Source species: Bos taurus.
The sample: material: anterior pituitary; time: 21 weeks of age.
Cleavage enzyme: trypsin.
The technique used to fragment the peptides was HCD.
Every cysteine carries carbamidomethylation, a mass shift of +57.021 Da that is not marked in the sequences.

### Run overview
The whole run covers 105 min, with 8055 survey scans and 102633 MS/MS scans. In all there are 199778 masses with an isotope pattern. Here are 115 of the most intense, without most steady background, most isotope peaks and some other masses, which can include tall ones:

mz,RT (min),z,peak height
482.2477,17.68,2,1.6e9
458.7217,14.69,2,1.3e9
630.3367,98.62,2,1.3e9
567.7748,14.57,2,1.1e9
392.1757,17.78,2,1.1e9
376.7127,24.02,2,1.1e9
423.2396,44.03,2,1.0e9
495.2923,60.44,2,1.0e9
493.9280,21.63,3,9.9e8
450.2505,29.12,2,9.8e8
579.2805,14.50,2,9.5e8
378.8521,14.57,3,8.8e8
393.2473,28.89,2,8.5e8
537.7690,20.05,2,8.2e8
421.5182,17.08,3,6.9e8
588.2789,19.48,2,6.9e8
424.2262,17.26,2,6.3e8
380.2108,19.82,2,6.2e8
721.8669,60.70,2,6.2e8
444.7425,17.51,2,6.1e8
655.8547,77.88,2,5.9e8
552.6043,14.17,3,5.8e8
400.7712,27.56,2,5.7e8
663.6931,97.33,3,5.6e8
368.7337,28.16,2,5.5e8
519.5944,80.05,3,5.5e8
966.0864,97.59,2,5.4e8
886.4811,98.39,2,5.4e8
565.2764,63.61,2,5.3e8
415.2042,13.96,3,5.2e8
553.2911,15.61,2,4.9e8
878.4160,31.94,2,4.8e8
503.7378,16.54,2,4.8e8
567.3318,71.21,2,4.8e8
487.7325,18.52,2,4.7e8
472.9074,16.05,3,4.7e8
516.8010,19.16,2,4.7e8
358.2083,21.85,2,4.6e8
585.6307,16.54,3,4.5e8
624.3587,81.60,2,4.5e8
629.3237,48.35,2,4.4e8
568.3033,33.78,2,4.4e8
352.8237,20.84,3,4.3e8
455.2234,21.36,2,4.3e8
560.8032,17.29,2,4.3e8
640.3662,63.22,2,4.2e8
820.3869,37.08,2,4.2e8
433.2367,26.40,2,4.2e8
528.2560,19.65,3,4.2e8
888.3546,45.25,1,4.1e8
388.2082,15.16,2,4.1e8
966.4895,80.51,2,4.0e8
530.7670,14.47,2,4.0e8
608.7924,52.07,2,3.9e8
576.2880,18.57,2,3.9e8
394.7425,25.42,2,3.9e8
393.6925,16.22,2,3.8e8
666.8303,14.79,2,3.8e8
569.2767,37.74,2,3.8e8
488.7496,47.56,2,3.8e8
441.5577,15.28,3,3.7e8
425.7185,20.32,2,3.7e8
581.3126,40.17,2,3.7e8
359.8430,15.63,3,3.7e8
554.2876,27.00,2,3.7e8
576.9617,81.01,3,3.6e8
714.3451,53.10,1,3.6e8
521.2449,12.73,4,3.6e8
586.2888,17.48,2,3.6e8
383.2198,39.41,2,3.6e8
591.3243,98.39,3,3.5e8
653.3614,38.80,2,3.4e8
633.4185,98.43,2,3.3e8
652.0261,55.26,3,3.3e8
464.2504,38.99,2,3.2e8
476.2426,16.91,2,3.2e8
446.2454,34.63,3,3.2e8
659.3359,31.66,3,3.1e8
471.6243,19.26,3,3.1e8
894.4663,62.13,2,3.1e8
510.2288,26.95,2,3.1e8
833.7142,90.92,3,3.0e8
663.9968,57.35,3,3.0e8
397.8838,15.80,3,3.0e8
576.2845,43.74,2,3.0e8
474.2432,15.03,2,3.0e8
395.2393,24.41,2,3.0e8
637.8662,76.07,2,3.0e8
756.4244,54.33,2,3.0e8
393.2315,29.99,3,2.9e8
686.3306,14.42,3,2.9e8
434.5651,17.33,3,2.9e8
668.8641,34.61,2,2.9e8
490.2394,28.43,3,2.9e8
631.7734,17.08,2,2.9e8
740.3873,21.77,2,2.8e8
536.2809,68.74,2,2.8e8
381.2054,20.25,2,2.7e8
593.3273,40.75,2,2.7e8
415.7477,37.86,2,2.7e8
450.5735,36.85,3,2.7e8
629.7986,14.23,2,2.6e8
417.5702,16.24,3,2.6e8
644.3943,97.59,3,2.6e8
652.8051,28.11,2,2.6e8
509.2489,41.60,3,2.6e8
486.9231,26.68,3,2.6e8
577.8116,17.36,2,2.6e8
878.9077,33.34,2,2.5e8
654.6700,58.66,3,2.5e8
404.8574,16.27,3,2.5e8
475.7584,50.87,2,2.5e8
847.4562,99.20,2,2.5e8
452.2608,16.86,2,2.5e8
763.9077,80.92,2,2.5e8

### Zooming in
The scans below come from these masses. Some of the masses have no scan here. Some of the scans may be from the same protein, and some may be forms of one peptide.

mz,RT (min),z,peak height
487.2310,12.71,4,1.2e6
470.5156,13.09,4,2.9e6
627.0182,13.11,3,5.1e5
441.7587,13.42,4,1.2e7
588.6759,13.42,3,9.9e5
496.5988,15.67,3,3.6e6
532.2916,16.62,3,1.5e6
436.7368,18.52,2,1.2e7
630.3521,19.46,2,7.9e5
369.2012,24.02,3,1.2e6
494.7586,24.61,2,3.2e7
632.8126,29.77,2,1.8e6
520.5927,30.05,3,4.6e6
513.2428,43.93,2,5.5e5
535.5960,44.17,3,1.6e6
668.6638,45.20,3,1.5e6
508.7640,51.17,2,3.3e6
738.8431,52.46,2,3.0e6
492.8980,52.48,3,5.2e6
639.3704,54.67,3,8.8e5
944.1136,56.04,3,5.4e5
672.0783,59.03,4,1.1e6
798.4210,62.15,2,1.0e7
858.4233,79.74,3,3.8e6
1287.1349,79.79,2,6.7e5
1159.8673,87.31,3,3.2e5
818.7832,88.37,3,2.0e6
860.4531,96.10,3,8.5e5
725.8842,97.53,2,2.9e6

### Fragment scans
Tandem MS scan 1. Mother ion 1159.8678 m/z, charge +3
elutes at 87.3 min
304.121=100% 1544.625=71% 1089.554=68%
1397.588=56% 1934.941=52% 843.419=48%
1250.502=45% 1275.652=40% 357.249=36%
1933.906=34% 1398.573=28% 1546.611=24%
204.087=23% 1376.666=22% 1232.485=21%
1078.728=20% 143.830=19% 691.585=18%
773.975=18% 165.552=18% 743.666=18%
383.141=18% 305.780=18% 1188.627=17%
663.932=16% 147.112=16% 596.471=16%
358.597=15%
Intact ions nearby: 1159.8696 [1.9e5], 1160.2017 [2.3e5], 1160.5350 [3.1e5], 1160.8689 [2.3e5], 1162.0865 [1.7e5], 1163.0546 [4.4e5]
Explained peaks: 147.112: y1 | 357.249: y3 | 843.419: y7 | 1089.554: y9 | 1188.627: y10 | 1275.652: y11 | 1250.502: b11 | 1397.588: b12 | 1544.625: b13 | 1232.485: b11-H2O
Sequences that fit:
- MHHDDGLEDSLFFPSGTTNTSVFVEQNDPLK (90%)
From: Microtubule-associated protein 4 (MAP4, P36225)

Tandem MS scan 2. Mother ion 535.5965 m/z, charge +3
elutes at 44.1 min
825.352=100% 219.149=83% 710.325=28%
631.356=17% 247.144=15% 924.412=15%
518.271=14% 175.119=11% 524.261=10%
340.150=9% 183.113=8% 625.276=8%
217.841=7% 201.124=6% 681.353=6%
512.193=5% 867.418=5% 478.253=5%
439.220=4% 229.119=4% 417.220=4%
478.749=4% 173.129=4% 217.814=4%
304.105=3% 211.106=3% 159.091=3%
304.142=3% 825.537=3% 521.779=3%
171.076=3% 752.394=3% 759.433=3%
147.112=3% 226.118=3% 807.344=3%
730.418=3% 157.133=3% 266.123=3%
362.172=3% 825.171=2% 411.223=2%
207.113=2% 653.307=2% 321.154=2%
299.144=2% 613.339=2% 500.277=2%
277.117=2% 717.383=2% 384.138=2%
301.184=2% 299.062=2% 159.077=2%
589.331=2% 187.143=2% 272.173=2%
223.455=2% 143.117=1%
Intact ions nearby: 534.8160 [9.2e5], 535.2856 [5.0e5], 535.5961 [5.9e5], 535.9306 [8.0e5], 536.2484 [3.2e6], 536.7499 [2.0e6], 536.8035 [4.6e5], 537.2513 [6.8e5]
Explained peaks: 147.112: y1 | 681.353: y5 | 752.394: y6 | 867.418: y7 | 384.138: b3 | 512.193: b4 | 625.276: b5 | 924.412: b8 | 500.277: y4-H2O | 304.142: b5-H2O 2+
Sequences that fit:
- DMHQILDAYENKK (90%)
From: Tryptophan--tRNA ligase, cytoplasmic (WARS1, P17248)

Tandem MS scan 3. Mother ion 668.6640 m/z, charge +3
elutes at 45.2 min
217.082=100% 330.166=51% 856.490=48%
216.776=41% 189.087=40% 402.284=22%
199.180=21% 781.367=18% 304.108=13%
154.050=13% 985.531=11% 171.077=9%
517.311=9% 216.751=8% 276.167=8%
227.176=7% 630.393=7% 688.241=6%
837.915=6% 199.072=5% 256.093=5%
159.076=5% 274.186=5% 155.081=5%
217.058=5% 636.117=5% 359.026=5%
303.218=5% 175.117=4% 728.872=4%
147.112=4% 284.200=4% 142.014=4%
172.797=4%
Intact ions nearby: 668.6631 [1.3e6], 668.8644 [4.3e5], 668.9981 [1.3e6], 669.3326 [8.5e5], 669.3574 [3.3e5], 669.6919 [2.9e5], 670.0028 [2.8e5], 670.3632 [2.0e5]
Explained peaks: 147.112: y1 | 303.218: y2 | 402.284: y3 | 517.311: y4 | 630.393: y5 | 856.490: y7 | 985.531: y8 | 781.367: y14 2+ | 837.915: y15 2+ | 217.082: b2 | 330.166: b3 | 199.072: b2-H2O | 189.087: a2 | 159.076: internal GT | 199.180: internal LL-CO | 227.176: internal LL
Sequences that fit:
- SELLGTDSSEEPELDVRK (99%)
From: Vesicle transport protein USE1 (USE1, F6QDZ3)

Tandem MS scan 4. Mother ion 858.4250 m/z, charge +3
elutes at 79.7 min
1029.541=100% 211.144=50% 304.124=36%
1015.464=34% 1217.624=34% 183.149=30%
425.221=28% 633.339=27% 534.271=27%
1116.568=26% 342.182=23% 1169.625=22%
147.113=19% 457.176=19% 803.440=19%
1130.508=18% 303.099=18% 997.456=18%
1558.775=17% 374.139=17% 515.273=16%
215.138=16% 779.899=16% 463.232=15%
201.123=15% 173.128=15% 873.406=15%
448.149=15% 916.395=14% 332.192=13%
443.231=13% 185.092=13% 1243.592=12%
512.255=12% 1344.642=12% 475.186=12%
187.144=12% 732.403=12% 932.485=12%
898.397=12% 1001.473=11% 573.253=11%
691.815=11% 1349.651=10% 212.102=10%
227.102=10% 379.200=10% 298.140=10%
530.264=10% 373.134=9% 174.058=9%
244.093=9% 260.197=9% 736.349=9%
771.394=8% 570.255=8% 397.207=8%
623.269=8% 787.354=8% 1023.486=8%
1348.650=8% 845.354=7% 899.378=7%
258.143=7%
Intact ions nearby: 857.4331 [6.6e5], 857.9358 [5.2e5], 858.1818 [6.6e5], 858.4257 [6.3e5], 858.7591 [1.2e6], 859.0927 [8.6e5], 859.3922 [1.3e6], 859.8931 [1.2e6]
Explained peaks: 147.113: y1 | 332.192: y3 | 463.232: y4 | 534.271: y5 | 633.339: y6 | 732.403: y7 | 803.440: y8 | 932.485: y9 | 1029.541: y10 | 515.273: y10 2+ | 1116.568: y11 | 1217.624: y12 | 1348.650: y13 | 1558.775: y15 | 779.899: y15 2+ | 201.123: b2 | 573.253: b5 | 845.354: b8 | 916.395: b9 | 1015.464: b10 | 258.143: y2-NH3 | 771.394: y15-NH3 2+ | 898.397: b9-H2O | 899.378: b9-NH3 | 997.456: b10-H2O | 173.128: a2 | 183.149: internal PL-CO | 185.092: internal SP | 211.144: internal PL | 227.102: internal PE | 244.093: internal QD | 298.140: internal PEA | 342.182: internal PLM | 373.134: internal QDE | 397.207: internal PEAV | 443.231: internal PLMT | 530.264: internal PLMTS | 1349.651: y13 M+1
Sequences that fit:
- SLQDEGQSAVPLMTSPEAVVAMGQK (99%)
From: Microtubule-associated protein 4 (MAP4, P36225)

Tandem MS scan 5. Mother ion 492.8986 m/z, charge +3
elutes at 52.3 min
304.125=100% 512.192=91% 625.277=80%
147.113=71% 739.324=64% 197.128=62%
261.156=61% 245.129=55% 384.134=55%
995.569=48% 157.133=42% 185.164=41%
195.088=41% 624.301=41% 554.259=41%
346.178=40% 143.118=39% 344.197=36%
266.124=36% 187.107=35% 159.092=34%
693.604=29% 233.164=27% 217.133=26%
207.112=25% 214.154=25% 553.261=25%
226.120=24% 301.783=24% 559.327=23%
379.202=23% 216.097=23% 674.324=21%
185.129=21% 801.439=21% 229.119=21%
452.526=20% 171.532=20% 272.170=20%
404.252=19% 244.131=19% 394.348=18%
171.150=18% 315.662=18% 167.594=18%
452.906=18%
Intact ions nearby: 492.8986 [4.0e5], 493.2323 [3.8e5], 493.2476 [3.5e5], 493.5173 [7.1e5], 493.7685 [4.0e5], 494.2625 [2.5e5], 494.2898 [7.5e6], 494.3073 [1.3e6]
Relative to scan 2, the neutral mass is about 128.09 Da lighter. Shared peaks include scan 2's b3, b4, b5 and y1. Shifted by that mass: scan 2's y5 to 553.261 (y4 here), y6 to 624.301 (y5 here), y7 to 739.324 (y6 here).
Explained peaks: 147.113: y1 | 261.156: y2 | 553.261: y4 | 624.301: y5 | 739.324: y6 | 384.134: b3 | 512.192: b4 | 625.277: b5 | 244.131: y2-NH3
Sequences that fit:
- DMHQILDAYENK (99%)
From: Tryptophan--tRNA ligase, cytoplasmic (WARS1, P17248)

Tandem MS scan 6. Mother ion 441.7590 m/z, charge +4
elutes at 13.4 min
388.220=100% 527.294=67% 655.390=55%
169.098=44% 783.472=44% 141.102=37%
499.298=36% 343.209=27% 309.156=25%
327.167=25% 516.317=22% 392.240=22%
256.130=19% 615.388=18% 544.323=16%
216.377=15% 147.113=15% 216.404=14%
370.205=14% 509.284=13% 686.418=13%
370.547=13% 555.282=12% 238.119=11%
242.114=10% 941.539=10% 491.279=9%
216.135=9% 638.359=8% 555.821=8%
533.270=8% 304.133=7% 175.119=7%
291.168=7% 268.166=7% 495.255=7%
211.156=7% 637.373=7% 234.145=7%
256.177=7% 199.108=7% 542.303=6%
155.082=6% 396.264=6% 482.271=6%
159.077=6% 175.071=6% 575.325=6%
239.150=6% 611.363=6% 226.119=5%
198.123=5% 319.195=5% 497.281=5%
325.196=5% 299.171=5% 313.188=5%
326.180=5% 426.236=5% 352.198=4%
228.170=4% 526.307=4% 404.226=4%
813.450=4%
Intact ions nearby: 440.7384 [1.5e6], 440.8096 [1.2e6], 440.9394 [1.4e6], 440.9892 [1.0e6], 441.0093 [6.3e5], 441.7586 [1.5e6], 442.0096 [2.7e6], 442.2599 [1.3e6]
Explained peaks: 147.113: y1 | 234.145: y2 | 291.168: y3 | 388.220: y4 | 516.317: y5 | 615.388: y6 | 686.418: y7 | 783.472: y8 | 392.240: y8 2+ | 941.539: y10 | 370.547: y12 3+ | 256.177: b2 | 343.209: b3 | 527.294: b5 | 655.390: b6 | 491.279: b10 2+ | 575.325: b12 2+ | 216.135: y2-H2O | 370.205: y4-H2O | 239.150: b2-NH3 | 325.196: b3-H2O | 326.180: b3-NH3 | 509.284: b5-H2O | 637.373: b6-H2O | 638.359: b6-NH3 | 319.195: b6-H2O 2+ | 482.271: b10-H2O 2+ | 499.298: a5 | 141.102: internal PA-CO | 155.082: internal PG | 159.077: internal AS | 169.098: internal PA | 228.170: internal VK | 238.119: internal PAS-H2O | 242.114: internal PGS | 256.130: internal PAS | 268.166: internal PAV | 313.188: internal PSK | 327.167: internal PASA | 396.264: internal PAVK | 495.255: internal PASAPA
Sequences that fit:
- RVSPSKPASAPAVKPGSK (99%)
From: Microtubule-associated protein 4 (MAP4, P36225)

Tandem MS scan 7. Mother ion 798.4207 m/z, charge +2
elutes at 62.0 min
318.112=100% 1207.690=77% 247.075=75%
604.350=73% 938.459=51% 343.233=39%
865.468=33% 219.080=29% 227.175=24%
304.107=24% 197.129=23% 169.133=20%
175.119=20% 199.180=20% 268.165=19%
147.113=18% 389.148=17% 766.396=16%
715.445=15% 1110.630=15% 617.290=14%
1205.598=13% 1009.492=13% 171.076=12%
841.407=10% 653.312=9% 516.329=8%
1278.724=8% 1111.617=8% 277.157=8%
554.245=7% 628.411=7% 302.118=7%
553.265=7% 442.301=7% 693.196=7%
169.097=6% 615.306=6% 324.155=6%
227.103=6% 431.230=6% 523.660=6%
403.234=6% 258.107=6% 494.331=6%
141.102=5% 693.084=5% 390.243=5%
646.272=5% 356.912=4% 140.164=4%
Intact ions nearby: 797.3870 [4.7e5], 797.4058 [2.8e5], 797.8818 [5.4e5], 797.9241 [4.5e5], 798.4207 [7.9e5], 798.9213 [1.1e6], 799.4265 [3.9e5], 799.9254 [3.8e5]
Explained peaks: 147.113: y1 | 343.233: y3 | 442.301: y4 | 1110.630: y10 | 1207.690: y11 | 604.350: y11 2+ | 1278.724: y12 | 247.075: b2 | 318.112: b3 | 389.148: b4 | 219.080: a2 | 141.102: internal AP-CO | 169.097: internal AP | 169.133: internal VP-CO | 197.129: internal VP | 227.103: internal PE | 324.155: internal PPE | 554.245: internal PPETE | 653.312: internal PPETEV
Sequences that fit:
- DMAAPPETEVIVPVK (99%)
From: Microtubule-associated protein 4 (MAP4, P36225)

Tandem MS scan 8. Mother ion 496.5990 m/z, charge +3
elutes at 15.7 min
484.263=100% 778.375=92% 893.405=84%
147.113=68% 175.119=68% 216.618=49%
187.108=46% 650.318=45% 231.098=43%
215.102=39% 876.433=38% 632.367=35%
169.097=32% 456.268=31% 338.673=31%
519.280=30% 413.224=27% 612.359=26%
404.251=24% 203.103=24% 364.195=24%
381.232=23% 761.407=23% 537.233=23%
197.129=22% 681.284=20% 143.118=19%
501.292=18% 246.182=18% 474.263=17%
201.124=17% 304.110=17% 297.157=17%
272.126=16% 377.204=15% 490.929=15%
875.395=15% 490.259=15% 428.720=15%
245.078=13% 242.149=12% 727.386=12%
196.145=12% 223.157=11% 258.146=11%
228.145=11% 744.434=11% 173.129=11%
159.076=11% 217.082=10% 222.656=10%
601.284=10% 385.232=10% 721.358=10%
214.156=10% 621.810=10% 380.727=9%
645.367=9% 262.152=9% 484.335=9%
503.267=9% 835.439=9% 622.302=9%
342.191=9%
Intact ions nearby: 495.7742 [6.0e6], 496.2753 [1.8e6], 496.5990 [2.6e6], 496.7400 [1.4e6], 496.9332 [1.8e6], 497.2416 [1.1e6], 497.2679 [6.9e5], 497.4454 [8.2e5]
Explained peaks: 147.113: y1 | 246.182: y2 | 404.251: y4 | 519.280: y5 | 632.367: y6 | 761.407: y7 | 876.433: y8 | 228.145: b2 | 342.191: b3 | 413.224: b4 | 484.263: b5 | 612.359: b6 | 727.386: b7 | 364.195: b7 2+ | 428.720: b8 2+ | 621.810: b12 2+ | 385.232: a4 | 456.268: a5 | 490.929: precursor-NH3 3+ | 258.146: internal SAV
Sequences that fit:
- ARNAAKDEIDSAVK (99%)
From: Tryptophan--tRNA ligase, cytoplasmic (WARS1, P17248)

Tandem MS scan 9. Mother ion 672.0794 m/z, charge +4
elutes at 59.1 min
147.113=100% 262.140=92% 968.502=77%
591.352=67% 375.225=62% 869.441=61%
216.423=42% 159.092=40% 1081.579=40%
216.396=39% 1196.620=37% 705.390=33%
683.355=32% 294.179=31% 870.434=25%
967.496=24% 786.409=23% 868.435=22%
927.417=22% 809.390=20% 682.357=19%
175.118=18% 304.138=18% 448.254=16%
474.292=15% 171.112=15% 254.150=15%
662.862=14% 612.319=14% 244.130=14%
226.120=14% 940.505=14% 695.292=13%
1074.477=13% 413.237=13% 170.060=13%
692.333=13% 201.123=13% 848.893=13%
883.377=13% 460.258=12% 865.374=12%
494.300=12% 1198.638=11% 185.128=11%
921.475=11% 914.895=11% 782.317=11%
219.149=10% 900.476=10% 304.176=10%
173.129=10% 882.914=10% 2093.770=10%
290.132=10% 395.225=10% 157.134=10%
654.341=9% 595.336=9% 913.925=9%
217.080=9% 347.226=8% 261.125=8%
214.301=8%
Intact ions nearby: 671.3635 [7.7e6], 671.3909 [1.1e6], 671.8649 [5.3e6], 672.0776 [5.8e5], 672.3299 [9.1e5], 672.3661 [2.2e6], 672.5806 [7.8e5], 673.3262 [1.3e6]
Explained peaks: 147.113: y1 | 294.179: y2 | 494.300: y4 | 591.352: y5 | 705.390: y6 | 921.475: y8 | 185.128: b2 | 695.292: b6 | 782.317: b7 | 883.377: b8 | 692.333: b12 2+ | 809.390: b14 2+ | 882.914: b15 2+ | 304.176: b3-H2O | 865.374: b8-H2O | 157.134: a2
Sequences that fit:
- ALHDEESTIIHHYAFSENPTVFK (99%)
From: Beta-1,3-glucosyltransferase (B3GLCT, A0AAA9TL60)

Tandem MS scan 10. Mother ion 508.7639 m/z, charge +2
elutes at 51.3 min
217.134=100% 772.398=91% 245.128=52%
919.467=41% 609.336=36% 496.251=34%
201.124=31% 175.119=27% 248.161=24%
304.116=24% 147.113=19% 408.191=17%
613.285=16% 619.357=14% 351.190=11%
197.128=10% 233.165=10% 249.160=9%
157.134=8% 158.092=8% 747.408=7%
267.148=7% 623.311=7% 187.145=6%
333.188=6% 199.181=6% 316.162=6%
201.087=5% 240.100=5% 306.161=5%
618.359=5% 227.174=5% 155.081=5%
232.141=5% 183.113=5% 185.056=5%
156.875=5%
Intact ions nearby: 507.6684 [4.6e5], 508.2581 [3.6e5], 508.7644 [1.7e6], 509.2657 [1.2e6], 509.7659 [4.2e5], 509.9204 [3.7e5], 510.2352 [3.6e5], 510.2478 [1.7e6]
Explained peaks: 175.119: y1 | 232.141: y2 | 333.188: y3 | 496.251: y4 | 609.336: y5 | 772.398: y6 | 919.467: y7 | 245.128: b2 | 408.191: b3 | 158.092: y1-NH3 | 316.162: y3-NH3 | 217.134: a2
Sequences that fit:
- PFYLYTGR (99%)
From: Tryptophan--tRNA ligase, cytoplasmic (WARS1, P17248)

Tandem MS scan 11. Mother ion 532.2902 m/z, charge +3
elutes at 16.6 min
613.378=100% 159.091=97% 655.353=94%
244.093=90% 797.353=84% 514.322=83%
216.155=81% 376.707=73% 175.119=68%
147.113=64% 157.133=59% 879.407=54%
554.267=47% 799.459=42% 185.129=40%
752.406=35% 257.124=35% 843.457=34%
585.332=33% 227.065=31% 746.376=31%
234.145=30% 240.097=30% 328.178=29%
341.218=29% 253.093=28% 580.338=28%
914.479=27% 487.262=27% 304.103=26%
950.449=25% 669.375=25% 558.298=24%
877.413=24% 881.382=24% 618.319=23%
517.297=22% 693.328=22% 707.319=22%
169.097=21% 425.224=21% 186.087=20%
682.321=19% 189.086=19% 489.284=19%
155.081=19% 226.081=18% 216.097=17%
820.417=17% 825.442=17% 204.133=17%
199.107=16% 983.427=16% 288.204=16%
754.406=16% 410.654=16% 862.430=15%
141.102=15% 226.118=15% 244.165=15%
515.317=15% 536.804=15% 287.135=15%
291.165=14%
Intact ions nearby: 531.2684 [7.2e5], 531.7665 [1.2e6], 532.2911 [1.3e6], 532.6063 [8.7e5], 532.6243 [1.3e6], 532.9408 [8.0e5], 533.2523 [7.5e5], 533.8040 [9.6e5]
Explained peaks: 175.119: y1 | 487.262: y5 | 558.298: y6 | 655.353: y7 | 328.178: y7 2+ | 752.406: y8 | 376.707: y8 2+ | 159.091: b3 2+ | 517.297: b5 | 843.457: b9 | 199.107: b2-NH3 | 754.406: b8-H2O | 825.442: b9-H2O | 226.118: internal PAG
Sequences that fit:
- KSTTVPGTAPPAGAPSR (90%)
From: Microtubule-associated protein 4 (MAP4, P36225)

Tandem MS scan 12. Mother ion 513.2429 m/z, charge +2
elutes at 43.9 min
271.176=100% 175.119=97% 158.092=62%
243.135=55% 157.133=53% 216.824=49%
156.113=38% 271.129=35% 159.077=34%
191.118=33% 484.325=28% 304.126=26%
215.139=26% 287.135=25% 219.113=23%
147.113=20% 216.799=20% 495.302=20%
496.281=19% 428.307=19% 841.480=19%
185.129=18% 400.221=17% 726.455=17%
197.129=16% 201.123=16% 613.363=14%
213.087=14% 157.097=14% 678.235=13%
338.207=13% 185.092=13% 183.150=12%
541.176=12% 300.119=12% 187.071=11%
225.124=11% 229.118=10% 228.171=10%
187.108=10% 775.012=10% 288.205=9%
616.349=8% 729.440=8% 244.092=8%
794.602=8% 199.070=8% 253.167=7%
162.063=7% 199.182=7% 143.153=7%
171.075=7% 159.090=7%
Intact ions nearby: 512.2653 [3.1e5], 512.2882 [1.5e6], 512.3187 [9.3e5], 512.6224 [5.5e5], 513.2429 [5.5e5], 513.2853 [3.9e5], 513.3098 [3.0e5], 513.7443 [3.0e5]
Explained peaks: nothing assigned
Sequences that fit: unassigned
A peptide near this m/z would explain some peaks: SPDLEPVLR [z=2] - 175.119: y1 | 185.092: b2 | 288.205: y2 | 300.119: b3 | 484.325: y4 | 613.363: y5 | 726.455: y6 | 841.480: y7

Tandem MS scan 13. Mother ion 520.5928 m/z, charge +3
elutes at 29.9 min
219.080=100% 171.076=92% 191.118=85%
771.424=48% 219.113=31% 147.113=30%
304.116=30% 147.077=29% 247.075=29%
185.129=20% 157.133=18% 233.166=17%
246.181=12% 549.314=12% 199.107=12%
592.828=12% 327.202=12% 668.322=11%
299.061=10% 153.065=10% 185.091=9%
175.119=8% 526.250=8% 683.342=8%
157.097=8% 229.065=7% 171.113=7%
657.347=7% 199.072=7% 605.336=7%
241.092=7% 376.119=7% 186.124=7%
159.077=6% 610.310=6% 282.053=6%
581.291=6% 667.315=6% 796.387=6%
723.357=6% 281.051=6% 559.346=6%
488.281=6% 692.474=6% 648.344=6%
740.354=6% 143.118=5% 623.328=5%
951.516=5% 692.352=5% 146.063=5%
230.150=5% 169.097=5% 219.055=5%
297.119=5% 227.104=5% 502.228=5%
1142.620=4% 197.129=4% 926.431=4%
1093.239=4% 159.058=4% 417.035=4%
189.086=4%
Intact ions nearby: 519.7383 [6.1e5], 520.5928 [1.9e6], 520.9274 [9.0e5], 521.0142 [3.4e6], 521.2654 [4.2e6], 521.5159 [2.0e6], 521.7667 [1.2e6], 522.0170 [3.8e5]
Explained peaks: 147.113: y1 | 246.181: y2 | 559.346: y5 | 771.424: y7 | 549.314: y10 2+ | 592.828: y11 2+ | 657.347: y12 2+ | 247.075: b2 | 376.119: b3 | 648.344: y12-H2O 2+ | 229.065: b2-H2O | 219.080: a2 | 327.202: internal PTK | 526.250: internal PDEAL | 668.322: internal PTKPDE
Sequences that fit:
- DMESPTKPDEALVK (99%)
From: Microtubule-associated protein 4 (MAP4, P36225)

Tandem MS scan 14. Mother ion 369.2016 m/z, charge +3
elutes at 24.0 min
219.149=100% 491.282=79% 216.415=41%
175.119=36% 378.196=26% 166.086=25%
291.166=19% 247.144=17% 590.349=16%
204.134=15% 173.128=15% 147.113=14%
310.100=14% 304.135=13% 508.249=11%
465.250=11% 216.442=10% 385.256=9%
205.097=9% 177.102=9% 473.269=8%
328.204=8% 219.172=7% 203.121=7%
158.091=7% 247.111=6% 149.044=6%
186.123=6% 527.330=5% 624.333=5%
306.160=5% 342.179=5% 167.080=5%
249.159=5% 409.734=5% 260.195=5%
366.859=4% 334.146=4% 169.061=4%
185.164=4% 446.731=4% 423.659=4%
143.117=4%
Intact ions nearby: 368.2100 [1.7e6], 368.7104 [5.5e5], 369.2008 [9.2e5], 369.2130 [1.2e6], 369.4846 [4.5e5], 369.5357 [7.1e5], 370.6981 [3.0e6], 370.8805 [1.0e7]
Explained peaks: nothing assigned
Sequences that fit: not identified

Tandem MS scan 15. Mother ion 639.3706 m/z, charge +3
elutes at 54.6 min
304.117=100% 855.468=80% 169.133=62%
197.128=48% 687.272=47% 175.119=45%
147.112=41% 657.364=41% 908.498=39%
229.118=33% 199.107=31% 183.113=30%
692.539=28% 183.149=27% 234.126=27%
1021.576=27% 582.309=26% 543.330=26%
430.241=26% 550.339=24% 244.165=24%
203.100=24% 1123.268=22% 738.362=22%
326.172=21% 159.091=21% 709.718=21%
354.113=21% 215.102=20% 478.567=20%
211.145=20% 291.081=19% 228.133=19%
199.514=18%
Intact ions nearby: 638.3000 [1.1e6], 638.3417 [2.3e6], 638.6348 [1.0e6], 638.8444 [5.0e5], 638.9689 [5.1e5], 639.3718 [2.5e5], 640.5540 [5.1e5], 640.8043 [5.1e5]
Explained peaks: 175.119: y1 | 430.241: y4 | 543.330: y5 | 657.364: y6 | 855.468: y8 | 211.145: b2 | 183.149: a2 | 228.133: internal GAV
Sequences that fit:
- LPTSLKPPGAVPTNLAPSR (90%)
From: Mitochondrial antiviral-signaling protein (MAVS, A0A3Q1MIH6)

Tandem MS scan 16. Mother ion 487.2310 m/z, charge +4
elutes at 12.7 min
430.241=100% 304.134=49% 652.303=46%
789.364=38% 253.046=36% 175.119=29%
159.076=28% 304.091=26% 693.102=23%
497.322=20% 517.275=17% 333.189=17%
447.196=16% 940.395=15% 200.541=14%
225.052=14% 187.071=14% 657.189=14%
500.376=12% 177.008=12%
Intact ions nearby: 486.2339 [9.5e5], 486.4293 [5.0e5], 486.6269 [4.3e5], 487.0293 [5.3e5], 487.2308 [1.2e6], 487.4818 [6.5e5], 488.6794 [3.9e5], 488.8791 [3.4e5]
Explained peaks: 175.119: y1 | 333.189: y3 | 430.241: y4 | 517.275: y5 | 187.071: b2 | 652.303: b6 | 789.364: b7 | 159.076: a2 | 447.196: internal PDHP
Sequences that fit:
- DAPRPDHPPHDGHSPASR (90%)
From: pre-mRNA 3' end processing protein WDR33 (WDR33, E1BCT7)

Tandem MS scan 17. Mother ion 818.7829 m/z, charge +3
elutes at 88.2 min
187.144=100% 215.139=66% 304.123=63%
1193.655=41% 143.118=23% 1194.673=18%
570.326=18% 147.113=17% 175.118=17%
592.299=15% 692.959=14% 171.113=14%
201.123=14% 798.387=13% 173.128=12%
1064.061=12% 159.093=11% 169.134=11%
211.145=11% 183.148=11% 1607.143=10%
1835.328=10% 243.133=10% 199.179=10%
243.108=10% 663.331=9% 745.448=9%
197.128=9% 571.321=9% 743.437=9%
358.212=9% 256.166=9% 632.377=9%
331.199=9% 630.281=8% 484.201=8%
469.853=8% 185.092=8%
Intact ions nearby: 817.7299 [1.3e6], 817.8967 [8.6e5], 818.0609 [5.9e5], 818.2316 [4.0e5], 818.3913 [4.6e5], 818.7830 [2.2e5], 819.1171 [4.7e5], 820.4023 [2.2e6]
Explained peaks: 175.118: y1 | 632.377: y6 | 745.448: y7 | 1193.655: y11 | 1064.061: y21 2+ | 215.139: b2 | 197.128: b2-H2O | 187.144: a2 | 243.108: internal NGA
Sequences that fit:
- TIIGSFNGALSTVPVHDLGSTVIR (90%)
From: Acetyl-CoA acetyltransferase 2 (ACAT2, Q17QI3)

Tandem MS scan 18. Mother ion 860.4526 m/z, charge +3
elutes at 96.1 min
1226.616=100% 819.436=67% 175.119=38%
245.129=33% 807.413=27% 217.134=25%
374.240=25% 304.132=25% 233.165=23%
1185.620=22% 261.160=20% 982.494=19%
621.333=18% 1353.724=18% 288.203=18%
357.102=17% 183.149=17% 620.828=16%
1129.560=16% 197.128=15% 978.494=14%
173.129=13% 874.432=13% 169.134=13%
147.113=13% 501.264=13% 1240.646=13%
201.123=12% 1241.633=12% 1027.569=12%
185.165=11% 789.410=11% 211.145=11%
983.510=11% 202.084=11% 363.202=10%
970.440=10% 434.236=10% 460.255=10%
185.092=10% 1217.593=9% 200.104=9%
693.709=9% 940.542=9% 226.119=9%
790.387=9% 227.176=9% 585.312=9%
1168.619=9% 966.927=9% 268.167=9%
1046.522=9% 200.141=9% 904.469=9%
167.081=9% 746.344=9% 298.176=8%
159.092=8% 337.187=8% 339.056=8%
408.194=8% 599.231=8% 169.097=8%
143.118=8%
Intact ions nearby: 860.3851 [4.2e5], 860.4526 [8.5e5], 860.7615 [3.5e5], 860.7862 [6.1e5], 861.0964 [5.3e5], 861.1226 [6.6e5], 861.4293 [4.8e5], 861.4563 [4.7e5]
Explained peaks: 175.119: y1 | 621.333: y5 | 819.436: y7 | 982.494: y8 | 1129.560: y9 | 1226.616: y10 | 807.413: b7 | 904.469: b8 | 501.264: b9 2+ | 585.312: b11 2+ | 1240.646: b12 | 620.828: b12 2+ | 1353.724: b13 | 789.410: b7-H2O | 790.387: b7-NH3 | 983.510: b9-H2O | 337.187: internal PPAA | 363.202: internal PPPA | 408.194: internal PFY | 434.236: internal PPPAA
Sequences that fit:
- QSHPLPFPPPAALPFYPTSVYPR (99%)
From: Constitutive coactivator of PPAR-gamma-like protein 1 (FAM120A, A6H7H1)

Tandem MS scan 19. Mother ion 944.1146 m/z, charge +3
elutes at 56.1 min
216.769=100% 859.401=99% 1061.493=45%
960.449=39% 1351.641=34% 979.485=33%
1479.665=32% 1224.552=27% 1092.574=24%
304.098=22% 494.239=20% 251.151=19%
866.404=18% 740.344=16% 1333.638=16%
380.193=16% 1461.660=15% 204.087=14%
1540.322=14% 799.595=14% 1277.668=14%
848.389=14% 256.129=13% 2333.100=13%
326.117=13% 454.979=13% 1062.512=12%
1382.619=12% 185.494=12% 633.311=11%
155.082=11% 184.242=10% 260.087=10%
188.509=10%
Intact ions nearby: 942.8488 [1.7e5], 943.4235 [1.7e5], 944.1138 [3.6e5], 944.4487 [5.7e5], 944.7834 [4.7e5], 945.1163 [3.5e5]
Explained peaks: 633.311: y5 | 859.401: y7 | 960.449: y8 | 1061.493: y9 | 1224.552: y10 | 1382.619: y12 | 1479.665: y13 | 740.344: y13 2+ | 251.151: b2 | 380.193: b3 | 494.239: b4 | 866.404: b8 | 979.485: b9 | 1092.574: b10 | 1351.641: b13 | 1461.660: y13-H2O | 848.389: b8-H2O | 1333.638: b13-H2O | 155.082: internal PG | 256.129: internal PGT | 260.087: internal GDS
Sequences that fit:
- IHENPSTSLLGDSPGTYTTPEEDELK (99%)
From: Mitochondrial antiviral-signaling protein (MAVS, A0A3Q1MIH6)

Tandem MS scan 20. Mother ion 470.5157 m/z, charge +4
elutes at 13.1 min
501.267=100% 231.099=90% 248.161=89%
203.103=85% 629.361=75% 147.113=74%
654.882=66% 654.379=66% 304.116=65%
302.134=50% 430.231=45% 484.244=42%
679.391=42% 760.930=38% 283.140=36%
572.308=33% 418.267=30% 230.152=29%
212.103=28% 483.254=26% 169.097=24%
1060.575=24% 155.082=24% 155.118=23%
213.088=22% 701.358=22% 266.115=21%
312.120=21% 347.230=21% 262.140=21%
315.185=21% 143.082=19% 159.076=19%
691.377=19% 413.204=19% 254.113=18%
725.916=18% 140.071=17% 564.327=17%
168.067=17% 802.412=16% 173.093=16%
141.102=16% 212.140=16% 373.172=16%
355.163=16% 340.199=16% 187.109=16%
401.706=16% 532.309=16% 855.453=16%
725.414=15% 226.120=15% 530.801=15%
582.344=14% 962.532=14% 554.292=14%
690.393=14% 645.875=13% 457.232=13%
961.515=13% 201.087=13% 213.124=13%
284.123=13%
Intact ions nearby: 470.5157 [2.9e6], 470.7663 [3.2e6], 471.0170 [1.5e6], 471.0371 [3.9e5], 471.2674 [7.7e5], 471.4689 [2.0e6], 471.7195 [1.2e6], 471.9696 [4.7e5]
Explained peaks: 147.113: y1 | 248.161: y2 | 347.230: y3 | 418.267: y4 | 532.309: y5 | 629.361: y6 | 315.185: y6 2+ | 855.453: y8 | 654.379: y12 2+ | 725.414: y14 2+ | 760.930: y15 2+ | 230.152: b2 | 430.231: b4 | 501.267: b5 | 572.308: b6 | 212.140: b2-H2O | 213.124: b2-NH3 | 413.204: b4-NH3 | 483.254: b5-H2O | 484.244: b5-NH3 | 554.292: b6-H2O | 141.102: internal AP-CO | 143.082: internal AA | 169.097: internal AP | 173.093: internal EA-CO | 201.087: internal EA | 203.103: internal TE-CO | 212.103: internal PN | 213.088: internal TE-H2O | 231.099: internal TE | 283.140: internal PNA | 284.123: internal TEA-H2O | 302.134: internal TEA | 373.172: internal TEAA | 679.391: internal PARKPE | 654.882: y12 2+ M+1 | 725.916: y14 2+ M+1
Sequences that fit:
- KTEAAAPARKPEPNAVTK (99%)
From: Microtubule-associated protein 4 (MAP4, P36225)

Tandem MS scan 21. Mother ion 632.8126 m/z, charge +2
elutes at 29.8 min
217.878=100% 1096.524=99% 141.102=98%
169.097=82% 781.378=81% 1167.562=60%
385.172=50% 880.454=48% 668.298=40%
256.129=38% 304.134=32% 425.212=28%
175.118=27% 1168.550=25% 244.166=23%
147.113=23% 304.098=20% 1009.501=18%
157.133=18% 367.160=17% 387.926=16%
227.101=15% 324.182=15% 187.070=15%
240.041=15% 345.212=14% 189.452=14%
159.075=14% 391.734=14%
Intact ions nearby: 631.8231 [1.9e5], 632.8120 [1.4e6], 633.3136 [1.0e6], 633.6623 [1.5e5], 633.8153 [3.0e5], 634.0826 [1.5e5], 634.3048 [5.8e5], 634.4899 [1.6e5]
Explained peaks: 175.118: y1 | 425.212: y3 | 668.298: y5 | 781.378: y6 | 880.454: y7 | 1009.501: y8 | 1096.524: y9 | 1167.562: y10 | 169.097: b2 | 256.129: b3 | 385.172: b4 | 367.160: b4-H2O | 141.102: a2 | 159.075: internal AS
Sequences that fit:
- PASEVLNEYSR (99%)
From: Vesicle transport protein USE1 (USE1, F6QDZ3)

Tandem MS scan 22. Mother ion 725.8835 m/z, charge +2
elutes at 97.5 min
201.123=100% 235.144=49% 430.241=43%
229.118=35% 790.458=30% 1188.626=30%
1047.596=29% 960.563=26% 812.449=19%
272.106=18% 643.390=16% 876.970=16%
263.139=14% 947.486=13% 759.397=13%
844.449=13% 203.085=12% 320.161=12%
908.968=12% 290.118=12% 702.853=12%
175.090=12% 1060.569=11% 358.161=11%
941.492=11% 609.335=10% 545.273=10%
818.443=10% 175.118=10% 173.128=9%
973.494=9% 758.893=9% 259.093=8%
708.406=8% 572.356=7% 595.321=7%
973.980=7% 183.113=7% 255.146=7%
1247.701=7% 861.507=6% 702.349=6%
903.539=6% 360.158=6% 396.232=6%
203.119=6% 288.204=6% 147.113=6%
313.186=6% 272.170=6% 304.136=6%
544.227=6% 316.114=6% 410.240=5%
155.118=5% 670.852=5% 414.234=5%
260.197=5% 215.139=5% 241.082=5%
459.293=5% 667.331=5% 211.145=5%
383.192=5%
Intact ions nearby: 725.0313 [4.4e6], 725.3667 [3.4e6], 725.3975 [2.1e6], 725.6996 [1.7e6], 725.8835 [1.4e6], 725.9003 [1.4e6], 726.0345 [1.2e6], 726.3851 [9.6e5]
Explained peaks: 147.113: y1 | 260.197: y2 | 459.293: y4 | 818.443: y7 | 947.486: y8 | 1060.569: y9 | 1188.626: y11 | 263.139: b2 | 320.161: b3 | 235.144: a2
Sequences that fit:
- YVGALEDMLQALK (99%)
From: Vesicle transport protein USE1 (USE1, F6QDZ3)

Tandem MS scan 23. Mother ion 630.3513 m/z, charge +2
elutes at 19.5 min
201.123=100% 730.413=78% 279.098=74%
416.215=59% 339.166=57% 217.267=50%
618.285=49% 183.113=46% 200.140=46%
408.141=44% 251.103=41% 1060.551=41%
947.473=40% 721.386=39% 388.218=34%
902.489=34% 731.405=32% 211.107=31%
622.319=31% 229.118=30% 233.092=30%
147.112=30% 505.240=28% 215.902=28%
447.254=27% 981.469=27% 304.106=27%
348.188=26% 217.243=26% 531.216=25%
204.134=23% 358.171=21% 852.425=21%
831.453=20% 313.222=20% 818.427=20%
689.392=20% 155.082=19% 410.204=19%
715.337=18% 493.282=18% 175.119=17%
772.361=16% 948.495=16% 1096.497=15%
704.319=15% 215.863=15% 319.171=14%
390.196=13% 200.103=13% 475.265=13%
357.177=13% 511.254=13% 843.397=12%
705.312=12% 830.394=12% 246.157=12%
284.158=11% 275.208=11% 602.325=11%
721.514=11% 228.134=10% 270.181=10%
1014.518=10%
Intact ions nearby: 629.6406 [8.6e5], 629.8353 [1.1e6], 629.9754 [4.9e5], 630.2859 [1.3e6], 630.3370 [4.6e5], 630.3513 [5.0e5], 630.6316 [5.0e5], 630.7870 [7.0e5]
Explained peaks: 175.119: y1 | 246.157: y2 | 475.265: y4 | 689.392: y6 | 818.427: y7 | 947.473: y8 | 1060.551: y9 | 200.140: b2 | 313.222: b3 | 183.113: b2-NH3
Sequences that fit:
- AKIEETITQAR (99%)
From: Calcium voltage-gated channel auxiliary subunit alpha2delta 1 (CACNA2D1, A0AAA9TH89)
Further peaks fit a co-eluting peptide: EVQATPSVVSNK [z=2] - 147.112: y1 | 229.118: b2 | 348.188: y3 | 357.177: b3 | 447.254: y4 | 831.453: y8 | 902.489: y9

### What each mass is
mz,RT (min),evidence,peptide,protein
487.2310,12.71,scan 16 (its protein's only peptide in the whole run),DAPRPDHPPHDGHSPASR,WDR33 (rests on one peptide)
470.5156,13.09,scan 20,KTEAAAPARKPEPNAVTK,MAP4
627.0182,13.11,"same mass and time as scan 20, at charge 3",KTEAAAPARKPEPNAVTK,MAP4
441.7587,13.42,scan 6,RVSPSKPASAPAVKPGSK,MAP4
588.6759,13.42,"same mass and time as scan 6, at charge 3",RVSPSKPASAPAVKPGSK,MAP4
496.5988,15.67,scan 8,ARNAAKDEIDSAVK,WARS1
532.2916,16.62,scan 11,KSTTVPGTAPPAGAPSR,MAP4
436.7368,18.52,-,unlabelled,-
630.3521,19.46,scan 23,AKIEETITQAR,CACNA2D1
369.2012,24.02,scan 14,unlabelled,-
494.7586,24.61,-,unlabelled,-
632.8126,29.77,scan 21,PASEVLNEYSR,USE1
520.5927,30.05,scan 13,DMESPTKPDEALVK,MAP4
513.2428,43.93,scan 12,unlabelled,-
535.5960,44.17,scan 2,DMHQILDAYENKK,WARS1
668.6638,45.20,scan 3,SELLGTDSSEEPELDVRK,USE1
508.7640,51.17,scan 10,PFYLYTGR,WARS1
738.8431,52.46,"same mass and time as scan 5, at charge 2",DMHQILDAYENK,WARS1
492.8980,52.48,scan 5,DMHQILDAYENK,WARS1
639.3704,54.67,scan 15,LPTSLKPPGAVPTNLAPSR,MAVS
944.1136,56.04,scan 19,IHENPSTSLLGDSPGTYTTPEEDELK,MAVS
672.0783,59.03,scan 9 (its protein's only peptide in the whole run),ALHDEESTIIHHYAFSENPTVFK,B3GLCT (rests on one peptide)
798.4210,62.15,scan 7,DMAAPPETEVIVPVK,MAP4
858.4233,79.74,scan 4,SLQDEGQSAVPLMTSPEAVVAMGQK,MAP4
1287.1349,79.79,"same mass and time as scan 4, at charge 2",SLQDEGQSAVPLMTSPEAVVAMGQK,MAP4
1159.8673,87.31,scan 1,MHHDDGLEDSLFFPSGTTNTSVFVEQNDPLK,MAP4
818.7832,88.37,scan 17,TIIGSFNGALSTVPVHDLGSTVIR,ACAT2
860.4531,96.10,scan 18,QSHPLPFPPPAALPFYPTSVYPR,FAM120A
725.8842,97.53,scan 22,YVGALEDMLQALK,USE1

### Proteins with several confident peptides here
- Scans 1, 4, 6, 7, 11, 13 and 20: 7 peptides of Microtubule-associated protein 4 (MAP4, P36225). These scans cover residues 143-173, 277-290, 437-451, 558-582, 732-749, 818-834 and 905-922 of its 1072 residues.
- Scans 2, 5, 8 and 10: 4 peptides of Tryptophan--tRNA ligase, cytoplasmic (WARS1, P17248). These scans cover residues 33-46 and 147-167 of its 476 residues.
- Scans 3, 21 and 22: 3 peptides of Vesicle transport protein USE1 (USE1, F6QDZ3). These scans cover residues 72-84, 90-100 and 160-177 of its 297 residues.
- Scans 15 and 19: 2 peptides of Mitochondrial antiviral-signaling protein (MAVS, A0A3Q1MIH6). These scans cover residues 402-420 and 554-579 of its 615 residues.